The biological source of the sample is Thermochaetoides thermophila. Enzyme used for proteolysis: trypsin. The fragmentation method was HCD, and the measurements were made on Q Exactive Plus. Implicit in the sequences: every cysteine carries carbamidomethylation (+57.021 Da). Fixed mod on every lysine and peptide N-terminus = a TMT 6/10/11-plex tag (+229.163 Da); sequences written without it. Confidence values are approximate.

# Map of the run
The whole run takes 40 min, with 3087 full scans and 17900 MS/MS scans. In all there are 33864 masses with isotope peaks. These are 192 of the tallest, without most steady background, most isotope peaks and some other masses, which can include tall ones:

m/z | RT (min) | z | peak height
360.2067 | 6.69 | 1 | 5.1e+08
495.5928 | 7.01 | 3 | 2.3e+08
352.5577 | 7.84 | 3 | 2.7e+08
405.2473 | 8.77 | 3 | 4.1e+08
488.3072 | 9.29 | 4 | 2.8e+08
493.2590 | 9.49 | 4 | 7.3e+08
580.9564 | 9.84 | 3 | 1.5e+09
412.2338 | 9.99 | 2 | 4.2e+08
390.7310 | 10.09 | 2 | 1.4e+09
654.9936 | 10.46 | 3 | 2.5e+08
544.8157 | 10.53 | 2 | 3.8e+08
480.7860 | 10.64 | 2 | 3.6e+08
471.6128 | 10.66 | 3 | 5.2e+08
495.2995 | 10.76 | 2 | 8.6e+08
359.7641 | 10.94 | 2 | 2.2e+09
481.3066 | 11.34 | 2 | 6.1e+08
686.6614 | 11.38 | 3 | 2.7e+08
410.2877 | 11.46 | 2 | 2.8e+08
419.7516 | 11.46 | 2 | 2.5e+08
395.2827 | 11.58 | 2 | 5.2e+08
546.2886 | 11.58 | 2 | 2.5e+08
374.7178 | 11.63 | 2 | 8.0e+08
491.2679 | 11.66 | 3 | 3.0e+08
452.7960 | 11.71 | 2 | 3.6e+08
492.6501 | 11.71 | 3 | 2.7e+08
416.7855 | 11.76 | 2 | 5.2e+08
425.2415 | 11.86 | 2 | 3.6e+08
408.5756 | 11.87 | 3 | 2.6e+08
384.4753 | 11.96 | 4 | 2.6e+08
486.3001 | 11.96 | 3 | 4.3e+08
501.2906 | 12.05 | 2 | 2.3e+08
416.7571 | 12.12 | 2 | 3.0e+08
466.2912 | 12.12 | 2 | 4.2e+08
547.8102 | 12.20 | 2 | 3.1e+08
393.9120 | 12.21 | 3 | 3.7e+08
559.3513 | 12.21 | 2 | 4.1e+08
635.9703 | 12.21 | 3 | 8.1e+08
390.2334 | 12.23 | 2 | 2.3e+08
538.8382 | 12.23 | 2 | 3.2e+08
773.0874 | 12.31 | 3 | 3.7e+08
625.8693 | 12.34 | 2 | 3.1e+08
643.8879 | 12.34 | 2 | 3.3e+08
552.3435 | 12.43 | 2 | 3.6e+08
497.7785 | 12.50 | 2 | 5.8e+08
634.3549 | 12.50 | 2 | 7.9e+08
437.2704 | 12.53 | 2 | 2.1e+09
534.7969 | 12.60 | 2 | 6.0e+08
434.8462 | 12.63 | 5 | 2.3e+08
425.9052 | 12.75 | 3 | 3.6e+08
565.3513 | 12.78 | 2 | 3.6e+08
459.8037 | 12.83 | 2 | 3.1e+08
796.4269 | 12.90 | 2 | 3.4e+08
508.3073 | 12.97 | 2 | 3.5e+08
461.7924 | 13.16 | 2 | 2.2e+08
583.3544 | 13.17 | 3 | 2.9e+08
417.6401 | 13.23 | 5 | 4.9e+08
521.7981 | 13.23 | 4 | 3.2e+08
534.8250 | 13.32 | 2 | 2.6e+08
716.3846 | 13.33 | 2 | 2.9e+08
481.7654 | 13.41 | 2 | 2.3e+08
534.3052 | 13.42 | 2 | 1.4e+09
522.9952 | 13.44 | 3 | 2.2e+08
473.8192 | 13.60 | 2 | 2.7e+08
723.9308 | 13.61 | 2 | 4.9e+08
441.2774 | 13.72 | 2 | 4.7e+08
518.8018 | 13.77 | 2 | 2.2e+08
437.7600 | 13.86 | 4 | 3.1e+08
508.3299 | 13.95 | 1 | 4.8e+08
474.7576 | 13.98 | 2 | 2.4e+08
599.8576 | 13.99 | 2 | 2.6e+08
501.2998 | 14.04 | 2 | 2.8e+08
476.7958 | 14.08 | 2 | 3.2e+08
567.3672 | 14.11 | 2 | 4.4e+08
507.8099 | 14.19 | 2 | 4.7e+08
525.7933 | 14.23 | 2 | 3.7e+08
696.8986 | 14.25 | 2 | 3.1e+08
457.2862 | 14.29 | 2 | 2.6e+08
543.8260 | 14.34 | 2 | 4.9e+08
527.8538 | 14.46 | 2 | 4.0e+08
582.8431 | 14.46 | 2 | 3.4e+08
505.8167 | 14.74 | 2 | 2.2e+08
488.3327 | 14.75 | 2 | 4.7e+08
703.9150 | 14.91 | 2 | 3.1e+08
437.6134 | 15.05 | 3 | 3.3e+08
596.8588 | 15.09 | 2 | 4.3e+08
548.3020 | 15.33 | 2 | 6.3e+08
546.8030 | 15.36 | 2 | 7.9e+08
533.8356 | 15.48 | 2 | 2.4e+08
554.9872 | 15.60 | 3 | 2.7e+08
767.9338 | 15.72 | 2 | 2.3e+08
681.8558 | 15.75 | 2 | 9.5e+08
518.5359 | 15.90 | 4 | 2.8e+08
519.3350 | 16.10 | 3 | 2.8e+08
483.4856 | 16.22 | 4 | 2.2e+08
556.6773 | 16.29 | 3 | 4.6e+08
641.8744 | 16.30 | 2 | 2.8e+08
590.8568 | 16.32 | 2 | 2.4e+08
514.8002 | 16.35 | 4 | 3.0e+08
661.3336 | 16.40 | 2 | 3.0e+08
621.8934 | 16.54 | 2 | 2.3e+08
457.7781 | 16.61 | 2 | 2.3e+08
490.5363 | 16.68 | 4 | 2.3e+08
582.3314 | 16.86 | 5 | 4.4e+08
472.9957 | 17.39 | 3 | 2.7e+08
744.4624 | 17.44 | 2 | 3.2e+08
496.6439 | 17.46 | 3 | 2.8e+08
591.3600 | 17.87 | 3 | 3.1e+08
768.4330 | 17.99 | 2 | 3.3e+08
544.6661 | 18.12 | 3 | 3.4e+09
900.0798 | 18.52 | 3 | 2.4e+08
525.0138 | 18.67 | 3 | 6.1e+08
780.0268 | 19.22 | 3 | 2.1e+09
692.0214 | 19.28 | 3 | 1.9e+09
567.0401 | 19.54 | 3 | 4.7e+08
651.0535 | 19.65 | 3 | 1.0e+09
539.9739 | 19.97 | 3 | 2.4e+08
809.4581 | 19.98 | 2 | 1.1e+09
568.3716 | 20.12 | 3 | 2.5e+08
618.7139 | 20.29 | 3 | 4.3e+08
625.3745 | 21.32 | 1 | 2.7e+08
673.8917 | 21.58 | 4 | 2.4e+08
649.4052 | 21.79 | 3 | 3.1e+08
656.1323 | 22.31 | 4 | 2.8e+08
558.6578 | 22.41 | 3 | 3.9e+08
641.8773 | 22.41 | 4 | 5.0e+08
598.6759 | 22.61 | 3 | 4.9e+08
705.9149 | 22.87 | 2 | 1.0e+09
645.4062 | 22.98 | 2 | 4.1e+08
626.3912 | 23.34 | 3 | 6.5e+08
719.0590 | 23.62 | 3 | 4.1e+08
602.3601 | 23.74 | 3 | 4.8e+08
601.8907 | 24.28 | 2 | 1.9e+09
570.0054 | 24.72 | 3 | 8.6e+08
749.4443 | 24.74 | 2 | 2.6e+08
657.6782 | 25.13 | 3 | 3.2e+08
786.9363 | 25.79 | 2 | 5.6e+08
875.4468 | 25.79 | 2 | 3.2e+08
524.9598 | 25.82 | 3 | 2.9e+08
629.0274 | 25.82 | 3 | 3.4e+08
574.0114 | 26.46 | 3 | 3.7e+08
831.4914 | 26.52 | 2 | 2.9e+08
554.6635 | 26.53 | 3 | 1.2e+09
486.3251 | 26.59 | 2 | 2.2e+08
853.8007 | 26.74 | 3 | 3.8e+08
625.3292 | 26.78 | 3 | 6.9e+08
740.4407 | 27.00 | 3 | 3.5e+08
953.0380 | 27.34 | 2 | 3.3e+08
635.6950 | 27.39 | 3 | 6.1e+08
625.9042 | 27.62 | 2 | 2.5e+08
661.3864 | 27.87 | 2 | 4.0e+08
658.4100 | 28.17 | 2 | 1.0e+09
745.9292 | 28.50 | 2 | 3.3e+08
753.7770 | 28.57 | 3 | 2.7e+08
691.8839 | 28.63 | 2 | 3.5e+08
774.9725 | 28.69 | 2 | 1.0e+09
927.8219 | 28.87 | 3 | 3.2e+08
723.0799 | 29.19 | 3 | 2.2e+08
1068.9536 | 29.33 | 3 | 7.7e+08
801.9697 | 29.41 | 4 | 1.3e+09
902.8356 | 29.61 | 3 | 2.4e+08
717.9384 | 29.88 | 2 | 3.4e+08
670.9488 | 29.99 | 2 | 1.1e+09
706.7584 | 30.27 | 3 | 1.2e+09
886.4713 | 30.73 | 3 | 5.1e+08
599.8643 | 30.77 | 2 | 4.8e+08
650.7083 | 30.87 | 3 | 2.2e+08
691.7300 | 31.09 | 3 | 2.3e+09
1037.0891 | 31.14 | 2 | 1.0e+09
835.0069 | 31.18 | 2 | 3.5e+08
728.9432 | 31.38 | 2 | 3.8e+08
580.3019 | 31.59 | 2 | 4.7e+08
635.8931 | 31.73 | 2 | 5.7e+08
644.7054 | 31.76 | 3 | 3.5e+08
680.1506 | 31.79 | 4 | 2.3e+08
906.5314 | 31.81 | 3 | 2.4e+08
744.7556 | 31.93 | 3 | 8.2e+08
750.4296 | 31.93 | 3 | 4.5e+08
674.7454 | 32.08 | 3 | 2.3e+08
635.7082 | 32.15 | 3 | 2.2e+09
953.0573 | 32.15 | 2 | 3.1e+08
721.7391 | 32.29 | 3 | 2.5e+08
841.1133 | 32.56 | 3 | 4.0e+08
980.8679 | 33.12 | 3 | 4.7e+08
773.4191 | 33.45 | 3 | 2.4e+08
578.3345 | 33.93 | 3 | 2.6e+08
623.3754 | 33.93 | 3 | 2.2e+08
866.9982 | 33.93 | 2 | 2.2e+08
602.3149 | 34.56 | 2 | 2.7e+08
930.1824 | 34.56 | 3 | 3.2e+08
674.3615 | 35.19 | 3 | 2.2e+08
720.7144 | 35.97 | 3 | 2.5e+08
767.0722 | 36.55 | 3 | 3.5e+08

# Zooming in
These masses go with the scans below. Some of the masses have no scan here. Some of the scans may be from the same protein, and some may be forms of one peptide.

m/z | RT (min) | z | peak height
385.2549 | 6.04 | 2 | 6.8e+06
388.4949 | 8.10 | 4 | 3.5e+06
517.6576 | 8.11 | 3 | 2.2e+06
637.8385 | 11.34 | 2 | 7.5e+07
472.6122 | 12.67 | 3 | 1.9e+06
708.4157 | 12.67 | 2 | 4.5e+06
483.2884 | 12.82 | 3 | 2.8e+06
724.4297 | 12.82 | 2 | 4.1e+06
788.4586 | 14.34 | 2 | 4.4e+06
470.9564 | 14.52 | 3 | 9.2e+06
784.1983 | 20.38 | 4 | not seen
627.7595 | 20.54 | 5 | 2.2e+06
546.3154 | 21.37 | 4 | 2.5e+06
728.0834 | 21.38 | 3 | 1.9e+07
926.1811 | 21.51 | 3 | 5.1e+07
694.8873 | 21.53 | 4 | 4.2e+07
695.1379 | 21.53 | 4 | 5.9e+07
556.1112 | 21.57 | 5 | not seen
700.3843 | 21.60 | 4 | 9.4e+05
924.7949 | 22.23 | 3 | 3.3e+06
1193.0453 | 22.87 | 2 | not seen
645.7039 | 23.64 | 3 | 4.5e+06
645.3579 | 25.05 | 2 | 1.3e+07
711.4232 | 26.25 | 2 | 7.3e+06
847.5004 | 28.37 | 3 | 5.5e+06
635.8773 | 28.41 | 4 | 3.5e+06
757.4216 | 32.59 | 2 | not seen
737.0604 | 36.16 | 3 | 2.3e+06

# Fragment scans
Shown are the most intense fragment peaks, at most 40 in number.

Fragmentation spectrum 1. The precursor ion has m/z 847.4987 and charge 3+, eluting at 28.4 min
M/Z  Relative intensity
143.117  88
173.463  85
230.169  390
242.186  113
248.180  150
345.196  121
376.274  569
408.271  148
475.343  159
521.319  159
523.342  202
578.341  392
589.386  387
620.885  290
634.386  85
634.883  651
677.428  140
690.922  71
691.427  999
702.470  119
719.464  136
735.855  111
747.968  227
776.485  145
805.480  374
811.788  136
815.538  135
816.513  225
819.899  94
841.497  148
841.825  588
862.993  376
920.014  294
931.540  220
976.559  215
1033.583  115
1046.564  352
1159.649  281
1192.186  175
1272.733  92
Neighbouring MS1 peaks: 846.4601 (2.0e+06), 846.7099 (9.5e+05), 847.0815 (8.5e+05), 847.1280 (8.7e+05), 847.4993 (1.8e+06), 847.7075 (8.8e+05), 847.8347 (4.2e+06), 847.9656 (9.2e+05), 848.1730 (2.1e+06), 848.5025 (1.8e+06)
Interpretation: DLKPENLLLDDNLNVK
Assignment confidence: high, 99%
Not ruled out: none close
Source protein: non-specific serine/threonine protein kinase (CTHT_0051200, G0SDB6, Chaetomium thermophilum)
Ion assignments: 230.169 [tag ion], 345.196 [b_1], 376.274 [y_1], 408.271 [b_3^2], 475.343 [y_2], 521.319 [b_5^2], 578.341 [b_6^2], 589.386 [y_3], 634.883 [b_7^2], 691.427 [b_8^2], 702.470 [y_4], 747.968 [b_9^2], 805.480 [b_10^2], 815.538 [b_3], 816.513 [y_5], 841.497 [parent-H2O^3], 841.825 [parent-NH3^3], 862.993 [b_11^2], 920.014 [b_12^2], 931.540 [y_6], 976.559 [b_13^2], 1033.583 [b_14^2], 1046.564 [y_7], 1159.649 [y_8], 1272.733 [y_9]

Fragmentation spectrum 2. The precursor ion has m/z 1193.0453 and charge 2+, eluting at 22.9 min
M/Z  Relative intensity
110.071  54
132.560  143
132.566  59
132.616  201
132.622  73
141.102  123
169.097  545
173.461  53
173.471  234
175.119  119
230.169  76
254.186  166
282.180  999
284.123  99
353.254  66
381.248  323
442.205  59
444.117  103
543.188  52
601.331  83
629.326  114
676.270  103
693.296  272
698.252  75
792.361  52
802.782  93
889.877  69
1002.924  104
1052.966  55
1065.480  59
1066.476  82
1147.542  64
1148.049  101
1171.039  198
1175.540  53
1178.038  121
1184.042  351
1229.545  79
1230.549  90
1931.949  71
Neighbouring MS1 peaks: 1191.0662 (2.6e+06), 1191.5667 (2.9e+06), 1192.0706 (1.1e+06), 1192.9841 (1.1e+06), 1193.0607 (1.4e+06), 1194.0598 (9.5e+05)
Interpretation: unassigned

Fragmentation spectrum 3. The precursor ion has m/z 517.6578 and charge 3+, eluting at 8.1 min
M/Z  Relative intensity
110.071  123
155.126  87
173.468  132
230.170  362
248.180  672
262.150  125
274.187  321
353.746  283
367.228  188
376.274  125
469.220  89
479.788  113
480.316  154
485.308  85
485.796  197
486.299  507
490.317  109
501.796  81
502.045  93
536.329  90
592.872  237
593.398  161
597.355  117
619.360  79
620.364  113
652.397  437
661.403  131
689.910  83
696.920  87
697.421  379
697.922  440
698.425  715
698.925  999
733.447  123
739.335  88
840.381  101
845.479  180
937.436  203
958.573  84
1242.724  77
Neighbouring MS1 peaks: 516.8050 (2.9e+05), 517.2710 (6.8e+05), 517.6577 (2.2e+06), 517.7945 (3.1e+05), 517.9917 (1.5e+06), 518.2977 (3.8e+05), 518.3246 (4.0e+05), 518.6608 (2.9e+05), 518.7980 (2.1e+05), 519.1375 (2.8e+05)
Interpretation: HLLINTIALASR
Assignment confidence: fairly high, 90%
Not ruled out: none close
Source protein: Uncharacterized protein (CTHT_0003960, G0RZS0, Chaetomium thermophilum)
Ion assignments: 110.071 [imm(H)], 230.170 [tag ion], 262.150 [y_2], 353.746 [b_4^2], 367.228 [b_1], 479.788 [y_9^2], 480.316 [b_2], 536.329 [y_10^2], 592.872 [y_11^2], 593.398 [b_3], 845.479 [y_8], 958.573 [y_9]

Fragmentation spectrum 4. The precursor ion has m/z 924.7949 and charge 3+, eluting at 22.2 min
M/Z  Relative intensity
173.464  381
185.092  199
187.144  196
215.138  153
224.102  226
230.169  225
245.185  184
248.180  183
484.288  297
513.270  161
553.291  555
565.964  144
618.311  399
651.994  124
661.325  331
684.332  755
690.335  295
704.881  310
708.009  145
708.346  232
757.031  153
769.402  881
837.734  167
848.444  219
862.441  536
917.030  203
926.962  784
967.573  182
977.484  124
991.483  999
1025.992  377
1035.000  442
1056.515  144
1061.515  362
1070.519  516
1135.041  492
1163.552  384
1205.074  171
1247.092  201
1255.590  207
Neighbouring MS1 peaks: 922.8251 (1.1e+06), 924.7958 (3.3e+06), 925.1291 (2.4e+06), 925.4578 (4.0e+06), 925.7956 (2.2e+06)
Interpretation: AHDGKPNTEEWEESAEGTTII
Assignment confidence: high, 99%
Not ruled out: none close
Source protein: Protein DOM34 homolog (CTHT_0072650, G0SFZ0, Chaetomium thermophilum)
Ion assignments: 187.144 [internal-TI-CO], 215.138 [internal-TI], 230.169 [tag ion], 245.185 [y_2], 484.288 [b_5^2], 553.291 [b_3], 704.881 [b_9^2], 769.402 [b_10^2], 862.441 [b_11^2], 926.962 [b_12^2], 967.573 [b_5], 991.483 [b_13^2], 1025.992 [b_14-H2O^2], 1035.000 [b_14^2], 1061.515 [b_15-H2O^2], 1070.519 [b_15^2], 1135.041 [b_16^2], 1163.552 [b_17^2], 1205.074 [b_18-H2O^2], 1255.590 [b_19-H2O^2]

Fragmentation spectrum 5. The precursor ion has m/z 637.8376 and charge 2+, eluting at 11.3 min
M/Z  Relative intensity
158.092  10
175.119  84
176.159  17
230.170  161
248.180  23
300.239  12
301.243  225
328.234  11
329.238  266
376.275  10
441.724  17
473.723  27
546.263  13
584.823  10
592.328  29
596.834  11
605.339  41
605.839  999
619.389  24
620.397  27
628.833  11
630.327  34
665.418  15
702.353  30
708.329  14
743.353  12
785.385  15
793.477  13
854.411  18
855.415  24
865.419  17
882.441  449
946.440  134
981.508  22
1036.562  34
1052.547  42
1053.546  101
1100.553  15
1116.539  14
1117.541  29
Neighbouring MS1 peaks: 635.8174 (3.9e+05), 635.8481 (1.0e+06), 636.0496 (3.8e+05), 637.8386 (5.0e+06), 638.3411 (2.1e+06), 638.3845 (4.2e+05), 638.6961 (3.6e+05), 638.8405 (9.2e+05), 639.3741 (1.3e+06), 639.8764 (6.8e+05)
Interpretation: VPM(ox)GVQAGDR
Assignment confidence: fairly high, 90%
Not ruled out: none close
Source protein: Putative mitochondrial 10 kDa heat shock protein (CTHT_0031390, G0S4L1, Chaetomium thermophilum)
Ion assignments: 158.092 [y_1-NH3], 175.119 [y_1], 230.170 [tag ion], 301.243 [a_1], 329.238 [b_1], 441.724 [y_9-CH4SO^2], 473.723 [y_9^2], 546.263 [y_5], 605.839 [parent-CH4SO^2], 628.833 [parent-H2O^2], 665.418 [b_5-CH4SO], 702.353 [y_7], 785.385 [y_8-CH4SO], 793.477 [b_6-CH4SO], 882.441 [y_9-CH4SO], 946.440 [y_9], 1036.562 [b_9-CH4SO], 1100.553 [b_9]

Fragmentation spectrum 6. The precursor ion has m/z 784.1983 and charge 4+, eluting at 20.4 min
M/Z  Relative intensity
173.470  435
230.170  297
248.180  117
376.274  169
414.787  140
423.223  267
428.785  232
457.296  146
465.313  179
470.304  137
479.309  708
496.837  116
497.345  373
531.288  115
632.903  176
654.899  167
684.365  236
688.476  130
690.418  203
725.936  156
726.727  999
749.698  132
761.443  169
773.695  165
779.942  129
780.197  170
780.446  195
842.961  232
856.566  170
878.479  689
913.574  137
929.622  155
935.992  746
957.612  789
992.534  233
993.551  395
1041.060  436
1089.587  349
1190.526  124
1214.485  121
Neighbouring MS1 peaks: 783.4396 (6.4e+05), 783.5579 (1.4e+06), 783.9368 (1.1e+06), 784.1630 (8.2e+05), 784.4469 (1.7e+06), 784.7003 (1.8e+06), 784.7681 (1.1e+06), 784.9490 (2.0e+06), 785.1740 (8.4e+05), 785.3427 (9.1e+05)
Interpretation: KTPATPPINASSSDEADFIKK
Assignment confidence: fairly high, 90%
Not ruled out: none close
Source protein: ATP synthase subunit K, mitochondrial (CTHT_0036790, G0S7L8, Chaetomium thermophilum)
Ion assignments: 230.170 [tag ion], 376.274 [y_1], 428.785 [b_4^2], 470.304 [b_5-H2O^2], 479.309 [b_5^2], 497.345 [y_4^2], 632.903 [b_8^2], 654.899 [y_7^2], 688.476 [b_2], 779.942 [parent-NH3^4], 780.197 [parent-NH3^4 isotope], 780.446 [parent-NH3^4 2nd isotope], 842.961 [y_11^2], 856.566 [b_4], 878.479 [y_12^2], 929.622 [a_5], 957.612 [b_5]

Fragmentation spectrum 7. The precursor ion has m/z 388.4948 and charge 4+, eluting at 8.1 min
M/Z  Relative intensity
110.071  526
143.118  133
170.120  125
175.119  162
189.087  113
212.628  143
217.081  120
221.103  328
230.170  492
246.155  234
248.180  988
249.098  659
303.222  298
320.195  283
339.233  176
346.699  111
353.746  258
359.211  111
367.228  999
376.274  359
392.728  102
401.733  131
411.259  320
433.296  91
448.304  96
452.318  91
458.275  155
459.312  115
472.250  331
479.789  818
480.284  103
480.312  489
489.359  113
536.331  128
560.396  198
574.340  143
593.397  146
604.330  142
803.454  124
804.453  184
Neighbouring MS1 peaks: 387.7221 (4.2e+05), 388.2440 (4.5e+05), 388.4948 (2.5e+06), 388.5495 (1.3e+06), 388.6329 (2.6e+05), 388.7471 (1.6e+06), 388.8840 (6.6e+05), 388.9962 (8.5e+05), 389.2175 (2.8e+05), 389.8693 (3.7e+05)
Same neutral mass as scan 3, at another charge and at about the same time. Recurring here: that scan's b_1, b_2, b_3, b_4^2, y_9^2 and y_10^2.
Interpretation: HLLINTIALASR
Assignment confidence: fairly high, 90%
Not ruled out: none close
Source protein: Uncharacterized protein (CTHT_0003960, G0RZS0, Chaetomium thermophilum)
Ion assignments: 110.071 [imm(H)], 175.119 [y_1], 230.170 [tag ion], 339.233 [a_1], 353.746 [b_4^2], 367.228 [b_1], 452.318 [a_2], 479.789 [y_9^2], 480.312 [b_2], 536.331 [y_10^2], 593.397 [b_3]

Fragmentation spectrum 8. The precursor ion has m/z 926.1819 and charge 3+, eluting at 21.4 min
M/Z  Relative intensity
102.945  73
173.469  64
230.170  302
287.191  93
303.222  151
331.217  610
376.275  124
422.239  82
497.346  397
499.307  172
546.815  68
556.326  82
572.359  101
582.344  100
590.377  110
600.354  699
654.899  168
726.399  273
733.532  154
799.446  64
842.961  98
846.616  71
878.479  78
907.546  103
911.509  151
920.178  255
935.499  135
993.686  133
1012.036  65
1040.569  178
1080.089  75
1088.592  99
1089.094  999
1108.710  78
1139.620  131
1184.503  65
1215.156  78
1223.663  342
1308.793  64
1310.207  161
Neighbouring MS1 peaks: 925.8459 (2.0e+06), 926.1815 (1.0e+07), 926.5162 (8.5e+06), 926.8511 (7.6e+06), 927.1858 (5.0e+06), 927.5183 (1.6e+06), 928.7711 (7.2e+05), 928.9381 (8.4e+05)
Against scan 6, this peptide measures about 357.24 Da lighter. Shared peaks include that scan's y_1, y_4^2, y_7^2, y_11^2 and y_12^2.
Interpretation: TPATPPINASSSDEADFIKK
Assignment confidence: high, 99%
Not ruled out: none close
Source protein: ATP synthase subunit K, mitochondrial (CTHT_0036790, G0S7L8, Chaetomium thermophilum)
Ion assignments: 230.170 [tag ion], 303.222 [a_1], 331.217 [b_1], 376.275 [y_1], 422.239 [internal-PPIN], 497.346 [y_4^2], 499.307 [b_3], 572.359 [a_4], 582.344 [b_4-H2O], 590.377 [y_6^2], 600.354 [b_4], 654.899 [y_7^2], 733.532 [y_2], 799.446 [y_10^2], 842.961 [y_11^2], 846.616 [y_3], 878.479 [y_12^2], 907.546 [b_7], 920.178 [parent-H2O^3], 935.499 [y_13^2], 993.686 [y_4], 1040.569 [y_15^2], 1080.089 [y_16-H2O^2], 1089.094 [y_16^2], 1108.710 [y_5], 1139.620 [y_17^2], 1215.156 [y_19-NH3^2], 1223.663 [y_19^2], 1308.793 [y_7]

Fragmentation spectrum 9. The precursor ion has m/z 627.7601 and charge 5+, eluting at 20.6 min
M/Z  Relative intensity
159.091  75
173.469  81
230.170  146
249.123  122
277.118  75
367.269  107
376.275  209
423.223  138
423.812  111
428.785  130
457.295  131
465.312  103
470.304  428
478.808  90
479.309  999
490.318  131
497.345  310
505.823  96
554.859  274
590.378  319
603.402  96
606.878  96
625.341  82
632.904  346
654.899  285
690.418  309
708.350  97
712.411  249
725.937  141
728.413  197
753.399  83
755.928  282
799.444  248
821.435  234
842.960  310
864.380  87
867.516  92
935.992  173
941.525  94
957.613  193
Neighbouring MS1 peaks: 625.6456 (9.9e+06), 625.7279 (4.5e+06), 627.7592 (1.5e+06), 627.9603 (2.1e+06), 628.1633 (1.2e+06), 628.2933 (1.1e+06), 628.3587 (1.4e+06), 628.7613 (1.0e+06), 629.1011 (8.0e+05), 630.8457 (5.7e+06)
Compared with scan 6, the neutral mass is about 1.00 Da heavier. Recurring here: that scan's b_4^2, b_5, b_5^2, b_8^2, y_1, y_4^2, y_7^2 and y_11^2.
Interpretation: KTPATPPIN(deam)ASSSDEADFIKK
Assignment confidence: high, 98%
Not ruled out: none close
Source protein: ATP synthase subunit K, mitochondrial (CTHT_0036790, G0S7L8, Chaetomium thermophilum)
Ion assignments: 230.170 [tag ion], 367.269 [y_2^2], 376.275 [y_1], 423.223 [internal-PPIN(deam)], 423.812 [y_3^2], 428.785 [b_4^2], 470.304 [b_5-H2O^2], 479.309 [b_5^2], 497.345 [y_4^2], 554.859 [y_5^2], 590.378 [y_6^2], 632.904 [b_8^2], 654.899 [y_7^2], 690.418 [b_9^2], 712.411 [y_8^2], 725.937 [b_10^2], 755.928 [y_9^2], 799.444 [y_10^2], 842.960 [y_11^2], 935.992 [y_13^2], 957.613 [b_5]

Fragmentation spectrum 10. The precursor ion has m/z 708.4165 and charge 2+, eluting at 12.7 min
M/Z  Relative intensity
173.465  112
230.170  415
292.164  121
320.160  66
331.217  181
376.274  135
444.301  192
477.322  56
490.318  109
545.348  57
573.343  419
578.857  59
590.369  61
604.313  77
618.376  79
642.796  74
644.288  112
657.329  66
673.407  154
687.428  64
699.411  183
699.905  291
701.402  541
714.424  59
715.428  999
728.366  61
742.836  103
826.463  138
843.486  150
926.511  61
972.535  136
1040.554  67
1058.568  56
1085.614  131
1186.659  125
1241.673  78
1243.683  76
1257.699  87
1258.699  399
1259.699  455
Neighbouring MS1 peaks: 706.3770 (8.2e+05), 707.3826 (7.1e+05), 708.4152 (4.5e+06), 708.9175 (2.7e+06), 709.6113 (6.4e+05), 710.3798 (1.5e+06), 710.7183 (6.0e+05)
Interpretation: TLEQPGANK
Assignment confidence: high, 99%
Not ruled out: none close
Source protein: Calcium channel YVC1-like C-terminal transmembrane domain-containing protein (CTHT_0036450, G0S7D3, Chaetomium thermophilum)
Ion assignments: 230.170 [tag ion], 331.217 [b_1], 376.274 [y_1], 444.301 [b_2], 490.318 [y_2], 545.348 [a_3], 573.343 [b_3], 618.376 [y_4], 673.407 [a_4], 699.411 [parent-H2O^2], 699.905 [parent-NH3^2], 701.402 [b_4], 715.428 [y_5], 826.463 [y_6-NH3], 843.486 [y_6], 926.511 [b_7], 972.535 [y_7], 1040.554 [b_8], 1085.614 [y_8]

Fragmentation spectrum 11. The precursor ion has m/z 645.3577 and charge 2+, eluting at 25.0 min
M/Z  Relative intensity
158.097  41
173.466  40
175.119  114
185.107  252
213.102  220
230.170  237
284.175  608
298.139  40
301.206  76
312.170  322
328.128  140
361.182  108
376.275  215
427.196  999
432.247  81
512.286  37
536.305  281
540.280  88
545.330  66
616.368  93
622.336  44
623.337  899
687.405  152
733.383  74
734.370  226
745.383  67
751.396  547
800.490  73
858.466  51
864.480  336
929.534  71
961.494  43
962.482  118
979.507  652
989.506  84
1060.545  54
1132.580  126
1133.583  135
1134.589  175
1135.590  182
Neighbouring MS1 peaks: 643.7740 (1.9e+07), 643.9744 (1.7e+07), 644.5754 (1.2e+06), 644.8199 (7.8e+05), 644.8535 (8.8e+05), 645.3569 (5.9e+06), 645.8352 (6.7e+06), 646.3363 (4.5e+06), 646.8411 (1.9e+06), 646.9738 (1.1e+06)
Interpretation: AMIAALEGER
Assignment confidence: fairly high, 90%
Not ruled out: none close
Source protein: Protein MLP1 homolog (MLP1, G0SA56, Chaetomium thermophilum)
Ion assignments: 175.119 [y_1], 230.170 [tag ion], 301.206 [b_1], 361.182 [y_3], 432.247 [b_2], 545.330 [b_3], 616.368 [b_4], 687.405 [b_5], 745.383 [y_7], 800.490 [b_6], 858.466 [y_8], 929.534 [b_7], 989.506 [y_9]

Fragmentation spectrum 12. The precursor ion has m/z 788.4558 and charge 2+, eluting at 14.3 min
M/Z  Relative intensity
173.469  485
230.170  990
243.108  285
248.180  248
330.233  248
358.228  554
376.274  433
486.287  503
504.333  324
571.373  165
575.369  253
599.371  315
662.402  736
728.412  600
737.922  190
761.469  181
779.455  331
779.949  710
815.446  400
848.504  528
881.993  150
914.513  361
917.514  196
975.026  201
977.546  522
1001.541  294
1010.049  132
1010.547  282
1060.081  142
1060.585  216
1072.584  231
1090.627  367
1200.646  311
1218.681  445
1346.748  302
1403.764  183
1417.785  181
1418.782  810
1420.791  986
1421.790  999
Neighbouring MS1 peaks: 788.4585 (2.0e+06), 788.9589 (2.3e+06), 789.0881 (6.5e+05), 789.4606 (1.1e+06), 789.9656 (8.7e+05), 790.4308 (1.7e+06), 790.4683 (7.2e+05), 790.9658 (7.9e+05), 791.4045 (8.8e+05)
Interpretation: QQLESVSAQK
Assignment confidence: high, 99%
Not ruled out: none close
Source protein: Protein MLP1 homolog (MLP1, G0SA56, Chaetomium thermophilum)
Ion assignments: 230.170 [tag ion], 330.233 [a_1], 358.228 [b_1], 376.274 [y_1], 486.287 [b_2], 504.333 [y_2], 571.373 [a_3], 575.369 [y_3], 599.371 [b_3], 662.402 [y_4], 728.412 [b_4], 761.469 [y_5], 779.455 [parent-H2O^2], 779.949 [parent-NH3^2], 815.446 [b_5], 848.504 [y_6], 914.513 [b_6], 977.546 [y_7], 1001.541 [b_7], 1072.584 [b_8], 1090.627 [y_8], 1200.646 [b_9], 1218.681 [y_9]

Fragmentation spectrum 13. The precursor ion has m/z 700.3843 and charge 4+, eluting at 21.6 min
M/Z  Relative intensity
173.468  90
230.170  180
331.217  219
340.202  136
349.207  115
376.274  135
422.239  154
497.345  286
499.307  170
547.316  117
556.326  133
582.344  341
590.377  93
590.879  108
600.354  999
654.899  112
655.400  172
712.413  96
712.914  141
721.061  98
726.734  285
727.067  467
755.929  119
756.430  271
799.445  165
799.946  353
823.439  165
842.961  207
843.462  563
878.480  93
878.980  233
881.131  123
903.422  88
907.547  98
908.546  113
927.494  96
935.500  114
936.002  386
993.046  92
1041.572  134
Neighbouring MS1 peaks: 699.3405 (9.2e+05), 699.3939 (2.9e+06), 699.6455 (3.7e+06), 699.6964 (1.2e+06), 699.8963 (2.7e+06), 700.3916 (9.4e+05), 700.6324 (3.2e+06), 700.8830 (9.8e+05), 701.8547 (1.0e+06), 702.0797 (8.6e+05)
Interpretation: no peptide assigned

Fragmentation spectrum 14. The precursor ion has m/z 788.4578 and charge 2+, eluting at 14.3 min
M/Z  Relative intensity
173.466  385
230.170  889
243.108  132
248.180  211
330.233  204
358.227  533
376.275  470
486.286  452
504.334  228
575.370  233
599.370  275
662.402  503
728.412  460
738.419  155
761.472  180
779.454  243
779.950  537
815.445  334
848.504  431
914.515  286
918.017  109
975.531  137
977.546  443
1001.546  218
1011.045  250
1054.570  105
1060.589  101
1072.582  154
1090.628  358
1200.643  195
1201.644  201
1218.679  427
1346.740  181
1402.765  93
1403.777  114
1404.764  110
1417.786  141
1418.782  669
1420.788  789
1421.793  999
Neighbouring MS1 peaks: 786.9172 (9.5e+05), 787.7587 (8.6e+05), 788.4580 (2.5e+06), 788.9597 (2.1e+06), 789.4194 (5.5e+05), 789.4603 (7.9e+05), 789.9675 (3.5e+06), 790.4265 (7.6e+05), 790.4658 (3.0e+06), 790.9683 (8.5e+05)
The same precursor as scan 12 and at about the same time. Shared peaks include that scan's y_2, y_3, y_4, y_5, y_6, y_7, y_8 and y_9.
Interpretation: QQLESVSAQK
Assignment confidence: high, 99%
Not ruled out: none close
Source protein: Protein MLP1 homolog (MLP1, G0SA56, Chaetomium thermophilum)
Ion assignments: 230.170 [tag ion], 330.233 [a_1], 358.227 [b_1], 376.275 [y_1], 486.286 [b_2], 504.334 [y_2], 575.370 [y_3], 599.370 [b_3], 662.402 [y_4], 728.412 [b_4], 761.472 [y_5], 779.454 [parent-H2O^2], 779.950 [parent-NH3^2], 815.445 [b_5], 848.504 [y_6], 914.515 [b_6], 977.546 [y_7], 1001.546 [b_7], 1054.570 [b_8-H2O], 1072.582 [b_8], 1090.628 [y_8], 1200.643 [b_9], 1201.644 [b_9 isotope], 1218.679 [y_9]

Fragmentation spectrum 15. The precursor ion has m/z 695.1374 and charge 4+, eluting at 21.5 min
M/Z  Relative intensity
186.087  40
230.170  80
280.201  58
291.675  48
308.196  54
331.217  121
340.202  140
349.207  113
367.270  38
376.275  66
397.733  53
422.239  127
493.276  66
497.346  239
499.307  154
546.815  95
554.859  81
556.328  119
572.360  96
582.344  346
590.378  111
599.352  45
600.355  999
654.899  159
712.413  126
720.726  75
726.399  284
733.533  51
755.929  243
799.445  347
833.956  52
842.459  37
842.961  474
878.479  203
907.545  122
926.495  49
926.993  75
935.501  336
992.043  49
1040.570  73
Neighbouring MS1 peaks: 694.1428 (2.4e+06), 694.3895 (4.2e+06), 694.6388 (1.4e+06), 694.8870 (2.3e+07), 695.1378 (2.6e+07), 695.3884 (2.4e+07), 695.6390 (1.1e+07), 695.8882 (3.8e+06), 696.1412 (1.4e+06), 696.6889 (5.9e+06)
Interpretation: TPATPPINASSSDEADFIKK isolated at M+1
Assignment confidence: high, 99%
Not ruled out: none close
Source protein: ATP synthase subunit K, mitochondrial (CTHT_0036790, G0S7L8, Chaetomium thermophilum)
Ion assignments: 186.087 [internal-NA], 230.170 [tag ion], 308.196 [internal-PPI], 331.217 [b_1], 367.270 [y_2^2], 376.275 [y_1], 422.239 [internal-PPIN], 493.276 [internal-PPINA], 497.346 [y_4^2], 499.307 [b_3], 554.859 [y_5^2], 572.360 [a_4], 582.344 [b_4-H2O], 590.378 [y_6^2], 600.355 [b_4], 654.899 [y_7^2], 712.413 [y_8^2], 726.399 [y_16^3], 733.533 [y_2], 755.929 [y_9^2], 799.445 [y_10^2], 833.956 [y_11-H2O^2], 842.961 [y_11^2], 878.479 [y_12^2], 907.545 [b_7], 926.495 [y_13-H2O^2], 926.993 [y_13-NH3^2], 935.501 [y_13^2], 992.043 [y_14^2], 1040.570 [y_15^2]

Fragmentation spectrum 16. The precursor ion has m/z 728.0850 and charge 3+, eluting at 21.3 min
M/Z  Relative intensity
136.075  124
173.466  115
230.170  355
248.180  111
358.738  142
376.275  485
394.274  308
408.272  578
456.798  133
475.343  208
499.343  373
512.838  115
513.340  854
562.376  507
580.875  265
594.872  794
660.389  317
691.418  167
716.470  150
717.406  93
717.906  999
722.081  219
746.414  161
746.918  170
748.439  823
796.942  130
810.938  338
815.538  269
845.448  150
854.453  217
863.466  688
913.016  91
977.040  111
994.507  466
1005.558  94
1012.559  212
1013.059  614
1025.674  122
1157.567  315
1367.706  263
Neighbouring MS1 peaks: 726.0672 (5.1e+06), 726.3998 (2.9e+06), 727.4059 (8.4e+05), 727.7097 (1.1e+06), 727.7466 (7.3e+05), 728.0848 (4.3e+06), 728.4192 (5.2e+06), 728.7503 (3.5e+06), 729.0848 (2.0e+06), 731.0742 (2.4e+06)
Interpretation: EKVPLYMDGESVK
Assignment confidence: high, 98%
Not ruled out: none close
Source protein: Vacuolar protein sorting-associated protein 26-like protein (CTHT_0009750, G0S0E6, Chaetomium thermophilum)
Ion assignments: 136.075 [imm(Y)], 230.170 [tag ion], 358.738 [b_2^2], 376.275 [y_1], 408.272 [b_3^2], 456.798 [b_4^2], 475.343 [y_2], 513.340 [b_5^2], 562.376 [y_3], 594.872 [b_6^2], 660.389 [b_7^2], 691.418 [y_4], 716.470 [b_2], 717.906 [b_8^2], 722.081 [parent-H2O^3], 746.414 [b_9^2], 746.918 [b_9^2 isotope], 748.439 [y_5], 810.938 [b_10^2], 815.538 [b_3], 845.448 [y_6-H2O], 854.453 [b_11^2], 863.466 [y_6], 994.507 [y_7], 1025.674 [b_5], 1157.567 [y_8], 1367.706 [y_10]

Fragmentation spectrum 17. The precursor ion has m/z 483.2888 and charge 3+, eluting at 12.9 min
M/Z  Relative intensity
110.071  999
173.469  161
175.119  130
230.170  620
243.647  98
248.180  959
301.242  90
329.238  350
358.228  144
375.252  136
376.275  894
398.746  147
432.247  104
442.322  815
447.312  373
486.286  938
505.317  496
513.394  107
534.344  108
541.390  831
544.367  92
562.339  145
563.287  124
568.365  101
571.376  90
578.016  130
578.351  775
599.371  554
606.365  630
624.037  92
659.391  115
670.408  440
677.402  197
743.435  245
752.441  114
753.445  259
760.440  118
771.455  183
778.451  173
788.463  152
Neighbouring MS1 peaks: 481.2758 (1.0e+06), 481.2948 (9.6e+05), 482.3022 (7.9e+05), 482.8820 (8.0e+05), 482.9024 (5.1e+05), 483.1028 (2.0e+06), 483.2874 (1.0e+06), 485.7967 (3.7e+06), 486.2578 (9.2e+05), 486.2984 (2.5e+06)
Interpretation: QQLATATEK
Assignment confidence: high, 99%
Not ruled out: none close
Source protein: Protein MLP1 homolog (MLP1, G0SA56, Chaetomium thermophilum)
Ion assignments: 230.170 [tag ion], 358.228 [b_1], 376.275 [y_1], 486.286 [b_2], 505.317 [y_2], 571.376 [a_3], 599.371 [b_3], 606.365 [y_3], 659.391 [y_4-H2O], 670.408 [b_4], 677.402 [y_4], 753.445 [b_5-H2O], 760.440 [y_5-H2O], 771.455 [b_5], 778.451 [y_5]

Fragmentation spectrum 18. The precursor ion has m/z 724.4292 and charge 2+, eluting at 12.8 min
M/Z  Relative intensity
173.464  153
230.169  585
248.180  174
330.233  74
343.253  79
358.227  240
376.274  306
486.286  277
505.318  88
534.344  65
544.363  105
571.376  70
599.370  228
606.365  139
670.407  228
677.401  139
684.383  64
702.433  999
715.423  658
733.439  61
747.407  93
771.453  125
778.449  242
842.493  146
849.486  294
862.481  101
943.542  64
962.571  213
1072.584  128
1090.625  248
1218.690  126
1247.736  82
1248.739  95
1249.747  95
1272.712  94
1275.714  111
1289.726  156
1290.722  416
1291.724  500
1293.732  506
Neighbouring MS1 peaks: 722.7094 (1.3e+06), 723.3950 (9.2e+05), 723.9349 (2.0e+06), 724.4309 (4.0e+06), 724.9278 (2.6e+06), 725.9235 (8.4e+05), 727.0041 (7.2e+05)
Same neutral mass as scan 17, at another charge and at about the same time. Recurring here: scan 17's b_3, b_4, b_5, y_1, y_2, y_3, y_4 and y_5.
Interpretation: QQLATATEK
Assignment confidence: high, 99%
Not ruled out: none close
Source protein: Protein MLP1 homolog (MLP1, G0SA56, Chaetomium thermophilum)
Ion assignments: 230.169 [tag ion], 330.233 [a_1], 358.227 [b_1], 376.274 [y_1], 486.286 [b_2], 505.318 [y_2], 571.376 [a_3], 599.370 [b_3], 606.365 [y_3], 670.407 [b_4], 677.401 [y_4], 715.423 [parent-H2O^2], 771.453 [b_5], 778.449 [y_5], 842.493 [b_6], 849.486 [y_6], 943.542 [b_7], 962.571 [y_7], 1072.584 [b_8], 1090.625 [y_8]

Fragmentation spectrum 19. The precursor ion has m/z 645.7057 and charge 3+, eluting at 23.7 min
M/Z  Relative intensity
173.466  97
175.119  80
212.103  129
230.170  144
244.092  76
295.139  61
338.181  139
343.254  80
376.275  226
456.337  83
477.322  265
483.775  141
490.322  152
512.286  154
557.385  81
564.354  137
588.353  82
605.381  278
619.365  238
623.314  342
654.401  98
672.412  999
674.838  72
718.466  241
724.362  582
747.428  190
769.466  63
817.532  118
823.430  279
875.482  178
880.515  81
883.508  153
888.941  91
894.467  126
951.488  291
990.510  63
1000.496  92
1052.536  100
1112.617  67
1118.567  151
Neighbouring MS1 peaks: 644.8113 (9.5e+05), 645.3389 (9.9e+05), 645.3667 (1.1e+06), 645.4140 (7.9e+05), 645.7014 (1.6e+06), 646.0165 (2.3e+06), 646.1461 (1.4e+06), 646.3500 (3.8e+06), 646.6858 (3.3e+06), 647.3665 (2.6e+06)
Interpretation: FLEQQN(deam)QVLQTK
Assignment confidence: fairly high, 85%
Not ruled out: none close
Source protein: Keratin, type II cytoskeletal 2 epidermal (KRT2, P35908, Homo sapiens) (or a close relative), a common contaminant
Ion assignments: 230.170 [tag ion], 376.275 [y_1], 477.322 [y_2], 490.322 [b_2], 588.353 [y_3-NH3], 605.381 [y_3], 619.365 [b_3], 718.466 [y_4], 747.428 [b_4], 817.532 [y_5], 875.482 [b_5], 990.510 [b_6], 1118.567 [b_7]

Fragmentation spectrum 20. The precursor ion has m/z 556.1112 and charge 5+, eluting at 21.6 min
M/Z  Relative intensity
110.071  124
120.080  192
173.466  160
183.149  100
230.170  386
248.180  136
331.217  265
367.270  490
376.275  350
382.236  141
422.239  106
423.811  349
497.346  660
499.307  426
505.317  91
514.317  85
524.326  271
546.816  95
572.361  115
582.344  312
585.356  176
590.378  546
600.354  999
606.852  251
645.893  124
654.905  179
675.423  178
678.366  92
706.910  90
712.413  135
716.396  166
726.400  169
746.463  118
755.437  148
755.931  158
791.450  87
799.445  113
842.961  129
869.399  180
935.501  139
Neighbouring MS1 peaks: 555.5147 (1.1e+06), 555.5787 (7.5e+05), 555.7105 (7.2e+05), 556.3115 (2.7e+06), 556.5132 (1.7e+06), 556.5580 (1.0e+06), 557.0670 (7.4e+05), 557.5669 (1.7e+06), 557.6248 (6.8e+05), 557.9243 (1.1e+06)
The same neutral mass as scan 8, in a different charge state and at about the same time. Shared peaks include that scan's b_4, y_1, y_4^2, y_6^2, y_7^2, y_10^2, y_11^2 and y_13^2.
Interpretation: TPATPPINASSSDEADFIKK
Assignment confidence: high, 99%
Not ruled out: none close
Source protein: ATP synthase subunit K, mitochondrial (CTHT_0036790, G0S7L8, Chaetomium thermophilum)
Ion assignments: 120.080 [imm(F)], 230.170 [tag ion], 331.217 [b_1], 367.270 [y_2^2], 376.275 [y_1], 422.239 [internal-PPIN], 423.811 [y_3^2], 497.346 [y_4^2], 499.307 [b_3], 572.361 [a_4], 582.344 [b_4-H2O], 590.378 [y_6^2], 600.354 [b_4], 645.893 [y_7-H2O^2], 654.905 [y_7^2], 712.413 [y_8^2], 726.400 [y_16^3], 755.931 [y_9^2], 799.445 [y_10^2], 842.961 [y_11^2], 935.501 [y_13^2]

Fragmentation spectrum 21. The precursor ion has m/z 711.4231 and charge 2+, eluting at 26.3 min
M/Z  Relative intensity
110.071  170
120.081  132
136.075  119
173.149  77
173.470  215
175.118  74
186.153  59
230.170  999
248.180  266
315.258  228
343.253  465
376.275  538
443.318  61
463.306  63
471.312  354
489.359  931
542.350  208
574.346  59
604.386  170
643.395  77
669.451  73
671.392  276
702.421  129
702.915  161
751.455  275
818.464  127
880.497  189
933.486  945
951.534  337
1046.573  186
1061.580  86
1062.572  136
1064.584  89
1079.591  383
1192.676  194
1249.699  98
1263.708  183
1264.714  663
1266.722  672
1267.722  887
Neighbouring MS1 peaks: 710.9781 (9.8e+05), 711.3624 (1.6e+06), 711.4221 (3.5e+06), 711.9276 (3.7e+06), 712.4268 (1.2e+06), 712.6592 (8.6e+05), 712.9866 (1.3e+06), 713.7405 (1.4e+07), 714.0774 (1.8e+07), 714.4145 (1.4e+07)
Interpretation: LQAEFDLK
Assignment confidence: high, 99%
Not ruled out: none close
Source protein: Protein MLP1 homolog (MLP1, G0SA56, Chaetomium thermophilum)
Ion assignments: 120.081 [imm(F)], 230.170 [tag ion], 315.258 [a_1], 343.253 [b_1], 376.275 [y_1], 443.318 [a_2], 471.312 [b_2], 489.359 [y_2], 542.350 [b_3], 604.386 [y_3], 643.395 [a_4], 671.392 [b_4], 702.421 [parent-H2O^2], 702.915 [parent-NH3^2], 751.455 [y_4], 818.464 [b_5], 880.497 [y_5], 933.486 [b_6], 951.534 [y_6], 1046.573 [b_7], 1061.580 [y_7-H2O], 1062.572 [y_7-NH3], 1079.591 [y_7]

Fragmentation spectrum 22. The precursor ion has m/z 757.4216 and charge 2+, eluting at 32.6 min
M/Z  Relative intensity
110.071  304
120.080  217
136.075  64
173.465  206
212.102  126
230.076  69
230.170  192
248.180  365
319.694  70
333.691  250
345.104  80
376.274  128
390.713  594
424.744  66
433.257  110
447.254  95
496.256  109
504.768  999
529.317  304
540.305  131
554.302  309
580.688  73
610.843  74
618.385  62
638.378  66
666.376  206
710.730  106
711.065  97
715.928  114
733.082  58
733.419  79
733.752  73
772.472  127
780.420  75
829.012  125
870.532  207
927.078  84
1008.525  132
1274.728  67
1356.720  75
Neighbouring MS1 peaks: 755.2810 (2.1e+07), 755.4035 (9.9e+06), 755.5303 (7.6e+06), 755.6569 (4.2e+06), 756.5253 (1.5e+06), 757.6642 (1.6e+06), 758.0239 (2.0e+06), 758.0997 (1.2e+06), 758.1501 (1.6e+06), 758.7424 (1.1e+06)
Interpretation: EMTWFLTK
Assignment confidence: low, 60%
Not ruled out: none close
Source protein: Calcium channel YVC1-like C-terminal transmembrane domain-containing protein (CTHT_0036450, G0S7D3, Chaetomium thermophilum), if the peptide is right
Ion assignments: 120.080 [imm(F)], 230.170 [tag ion], 376.274 [y_1]

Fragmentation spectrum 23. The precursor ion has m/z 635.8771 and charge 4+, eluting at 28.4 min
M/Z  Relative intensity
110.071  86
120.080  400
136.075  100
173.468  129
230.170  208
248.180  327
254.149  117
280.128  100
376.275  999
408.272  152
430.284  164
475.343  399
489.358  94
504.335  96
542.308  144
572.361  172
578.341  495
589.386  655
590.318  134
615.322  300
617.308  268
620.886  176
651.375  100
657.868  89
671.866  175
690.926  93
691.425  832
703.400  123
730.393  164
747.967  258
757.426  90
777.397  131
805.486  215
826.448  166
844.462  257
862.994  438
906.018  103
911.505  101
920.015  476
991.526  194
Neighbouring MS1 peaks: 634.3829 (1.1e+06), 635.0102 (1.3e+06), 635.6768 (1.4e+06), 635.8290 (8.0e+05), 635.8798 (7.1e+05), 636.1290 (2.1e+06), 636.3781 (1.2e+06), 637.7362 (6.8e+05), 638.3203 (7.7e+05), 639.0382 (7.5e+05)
Same neutral mass as scan 1, in a different charge state and at about the same time. Recurring here: that scan's b_8^2, b_9^2, b_10^2, b_11^2, b_12^2, y_1, y_2 and y_3.
Interpretation: DLKPENLLLDDNLNVK
Assignment confidence: high, 99%
Not ruled out: none close
Source protein: non-specific serine/threonine protein kinase (CTHT_0051200, G0SDB6, Chaetomium thermophilum)
Ion assignments: 230.170 [tag ion], 376.275 [y_1], 408.272 [b_3^2], 430.284 [a_2], 475.343 [y_2], 572.361 [y_3-NH3], 578.341 [b_6^2], 589.386 [y_3], 691.425 [b_8^2], 747.967 [b_9^2], 805.486 [b_10^2], 862.994 [b_11^2], 911.505 [b_12-NH3^2], 920.015 [b_12^2]

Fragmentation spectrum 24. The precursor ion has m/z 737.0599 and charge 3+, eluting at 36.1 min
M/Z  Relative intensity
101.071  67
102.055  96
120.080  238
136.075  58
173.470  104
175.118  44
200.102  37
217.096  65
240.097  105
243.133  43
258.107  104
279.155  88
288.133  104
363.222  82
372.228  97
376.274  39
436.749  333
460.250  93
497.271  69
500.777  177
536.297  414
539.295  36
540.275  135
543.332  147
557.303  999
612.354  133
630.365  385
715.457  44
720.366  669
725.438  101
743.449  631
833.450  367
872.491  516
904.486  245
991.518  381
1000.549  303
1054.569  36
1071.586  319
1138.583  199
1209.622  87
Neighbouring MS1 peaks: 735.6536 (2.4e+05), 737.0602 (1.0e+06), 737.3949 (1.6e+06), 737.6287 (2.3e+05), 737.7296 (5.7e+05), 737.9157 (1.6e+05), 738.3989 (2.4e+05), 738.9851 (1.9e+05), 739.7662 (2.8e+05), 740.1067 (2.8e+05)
Interpretation: ALESLEQAFSALYPPSTR
Assignment confidence: high, 99%
Not ruled out: none close
Source protein: 3-phytase (CTHT_0069970, G0SHG8, Chaetomium thermophilum)
Ion assignments: 101.071 [imm(Q)], 102.055 [imm(E)], 120.080 [imm(F)], 136.075 [imm(Y)], 175.118 [y_1], 200.102 [internal-QA], 240.097 [internal-EQ-H2O], 243.133 [internal-LE], 258.107 [internal-EQ], 279.155 [y_5^2], 460.250 [y_4], 539.295 [y_5-H2O], 540.275 [y_5-NH3], 543.332 [b_3], 557.303 [y_5], 612.354 [b_4-H2O], 630.365 [b_4], 715.457 [a_5], 720.366 [y_6], 725.438 [b_5-H2O], 743.449 [b_5], 833.450 [y_7], 872.491 [b_6], 904.486 [y_8], 991.518 [y_9], 1000.549 [b_7], 1054.569 [b_8-NH3], 1071.586 [b_8], 1138.583 [y_10], 1209.622 [y_11]

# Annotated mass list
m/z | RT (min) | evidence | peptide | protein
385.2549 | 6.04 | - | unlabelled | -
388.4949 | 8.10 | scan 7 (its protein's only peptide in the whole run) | HLLINTIALASR | Uncharacterized protein (G0RZS0) (rests on one peptide)
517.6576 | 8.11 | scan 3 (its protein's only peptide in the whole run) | HLLINTIALASR | Uncharacterized protein (G0RZS0) (rests on one peptide)
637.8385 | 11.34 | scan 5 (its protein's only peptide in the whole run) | VPM(ox)GVQAGDR | Putative mitochondrial 10 kDa heat shock protein (G0S4L1) (rests on one peptide)
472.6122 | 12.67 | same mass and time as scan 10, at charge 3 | TLEQPGANK | Calcium channel YVC1-like C-terminal transmembrane domain-containing protein (G0S7D3)
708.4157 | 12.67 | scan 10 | TLEQPGANK | Calcium channel YVC1-like C-terminal transmembrane domain-containing protein (G0S7D3)
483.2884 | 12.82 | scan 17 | QQLATATEK | MLP1
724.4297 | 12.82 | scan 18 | QQLATATEK | MLP1
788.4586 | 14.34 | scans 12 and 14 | QQLESVSAQK | MLP1
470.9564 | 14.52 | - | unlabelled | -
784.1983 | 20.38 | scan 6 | KTPATPPINASSSDEADFIKK | ATP synthase subunit K, mitochondrial (G0S7L8)
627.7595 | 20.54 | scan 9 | KTPATPPIN(deam)ASSSDEADFIKK | ATP synthase subunit K, mitochondrial (G0S7L8)
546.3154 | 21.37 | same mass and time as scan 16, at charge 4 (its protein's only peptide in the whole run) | EKVPLYMDGESVK | Vacuolar protein sorting-associated protein 26-like protein (G0S0E6) (rests on one peptide)
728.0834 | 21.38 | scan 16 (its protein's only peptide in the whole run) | EKVPLYMDGESVK | Vacuolar protein sorting-associated protein 26-like protein (G0S0E6) (rests on one peptide)
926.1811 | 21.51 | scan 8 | TPATPPINASSSDEADFIKK | ATP synthase subunit K, mitochondrial (G0S7L8)
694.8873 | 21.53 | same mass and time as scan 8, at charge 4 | TPATPPINASSSDEADFIKK | ATP synthase subunit K, mitochondrial (G0S7L8)
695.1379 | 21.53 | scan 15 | TPATPPINASSSDEADFIKK isolated at M+1 | ATP synthase subunit K, mitochondrial (G0S7L8)
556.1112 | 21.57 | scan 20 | TPATPPINASSSDEADFIKK | ATP synthase subunit K, mitochondrial (G0S7L8)
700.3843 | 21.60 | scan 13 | unlabelled | -
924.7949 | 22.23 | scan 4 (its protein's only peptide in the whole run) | AHDGKPNTEEWEESAEGTTII | Protein DOM34 homolog (G0SFZ0) (rests on one peptide)
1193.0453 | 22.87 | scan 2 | unlabelled | -
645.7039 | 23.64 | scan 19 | FLEQQN(deam)QVLQTK | KRT2 of Homo sapiens (or a close relative), a contaminant
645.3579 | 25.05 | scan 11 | AMIAALEGER | MLP1
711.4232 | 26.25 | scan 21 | LQAEFDLK | MLP1
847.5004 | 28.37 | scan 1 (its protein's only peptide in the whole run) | DLKPENLLLDDNLNVK | non-specific serine/threonine protein kinase (G0SDB6) (rests on one peptide)
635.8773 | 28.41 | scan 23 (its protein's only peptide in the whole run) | DLKPENLLLDDNLNVK | non-specific serine/threonine protein kinase (G0SDB6) (rests on one peptide)
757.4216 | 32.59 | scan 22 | EMTWFLTK (uncertain) | Calcium channel YVC1-like C-terminal transmembrane domain-containing protein (G0S7D3), if the peptide is right
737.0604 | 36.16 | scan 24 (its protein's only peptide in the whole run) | ALESLEQAFSALYPPSTR | 3-phytase (G0SHG8) (rests on one peptide)

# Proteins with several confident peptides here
- Scans 6, 8, 9, 15 and 20: 2 peptides of ATP synthase subunit K, mitochondrial (CTHT_0036790, G0S7L8, Chaetomium thermophilum). These scans cover residues 38-58 of its 74 residues.
- Scans 11, 12, 14, 17, 18 and 21: 4 peptides of Protein MLP1 homolog (MLP1, G0SA56, Chaetomium thermophilum). These scans cover residues 1388-1397, 1480-1488, 1529-1538 and 1656-1663 of its 2085 residues.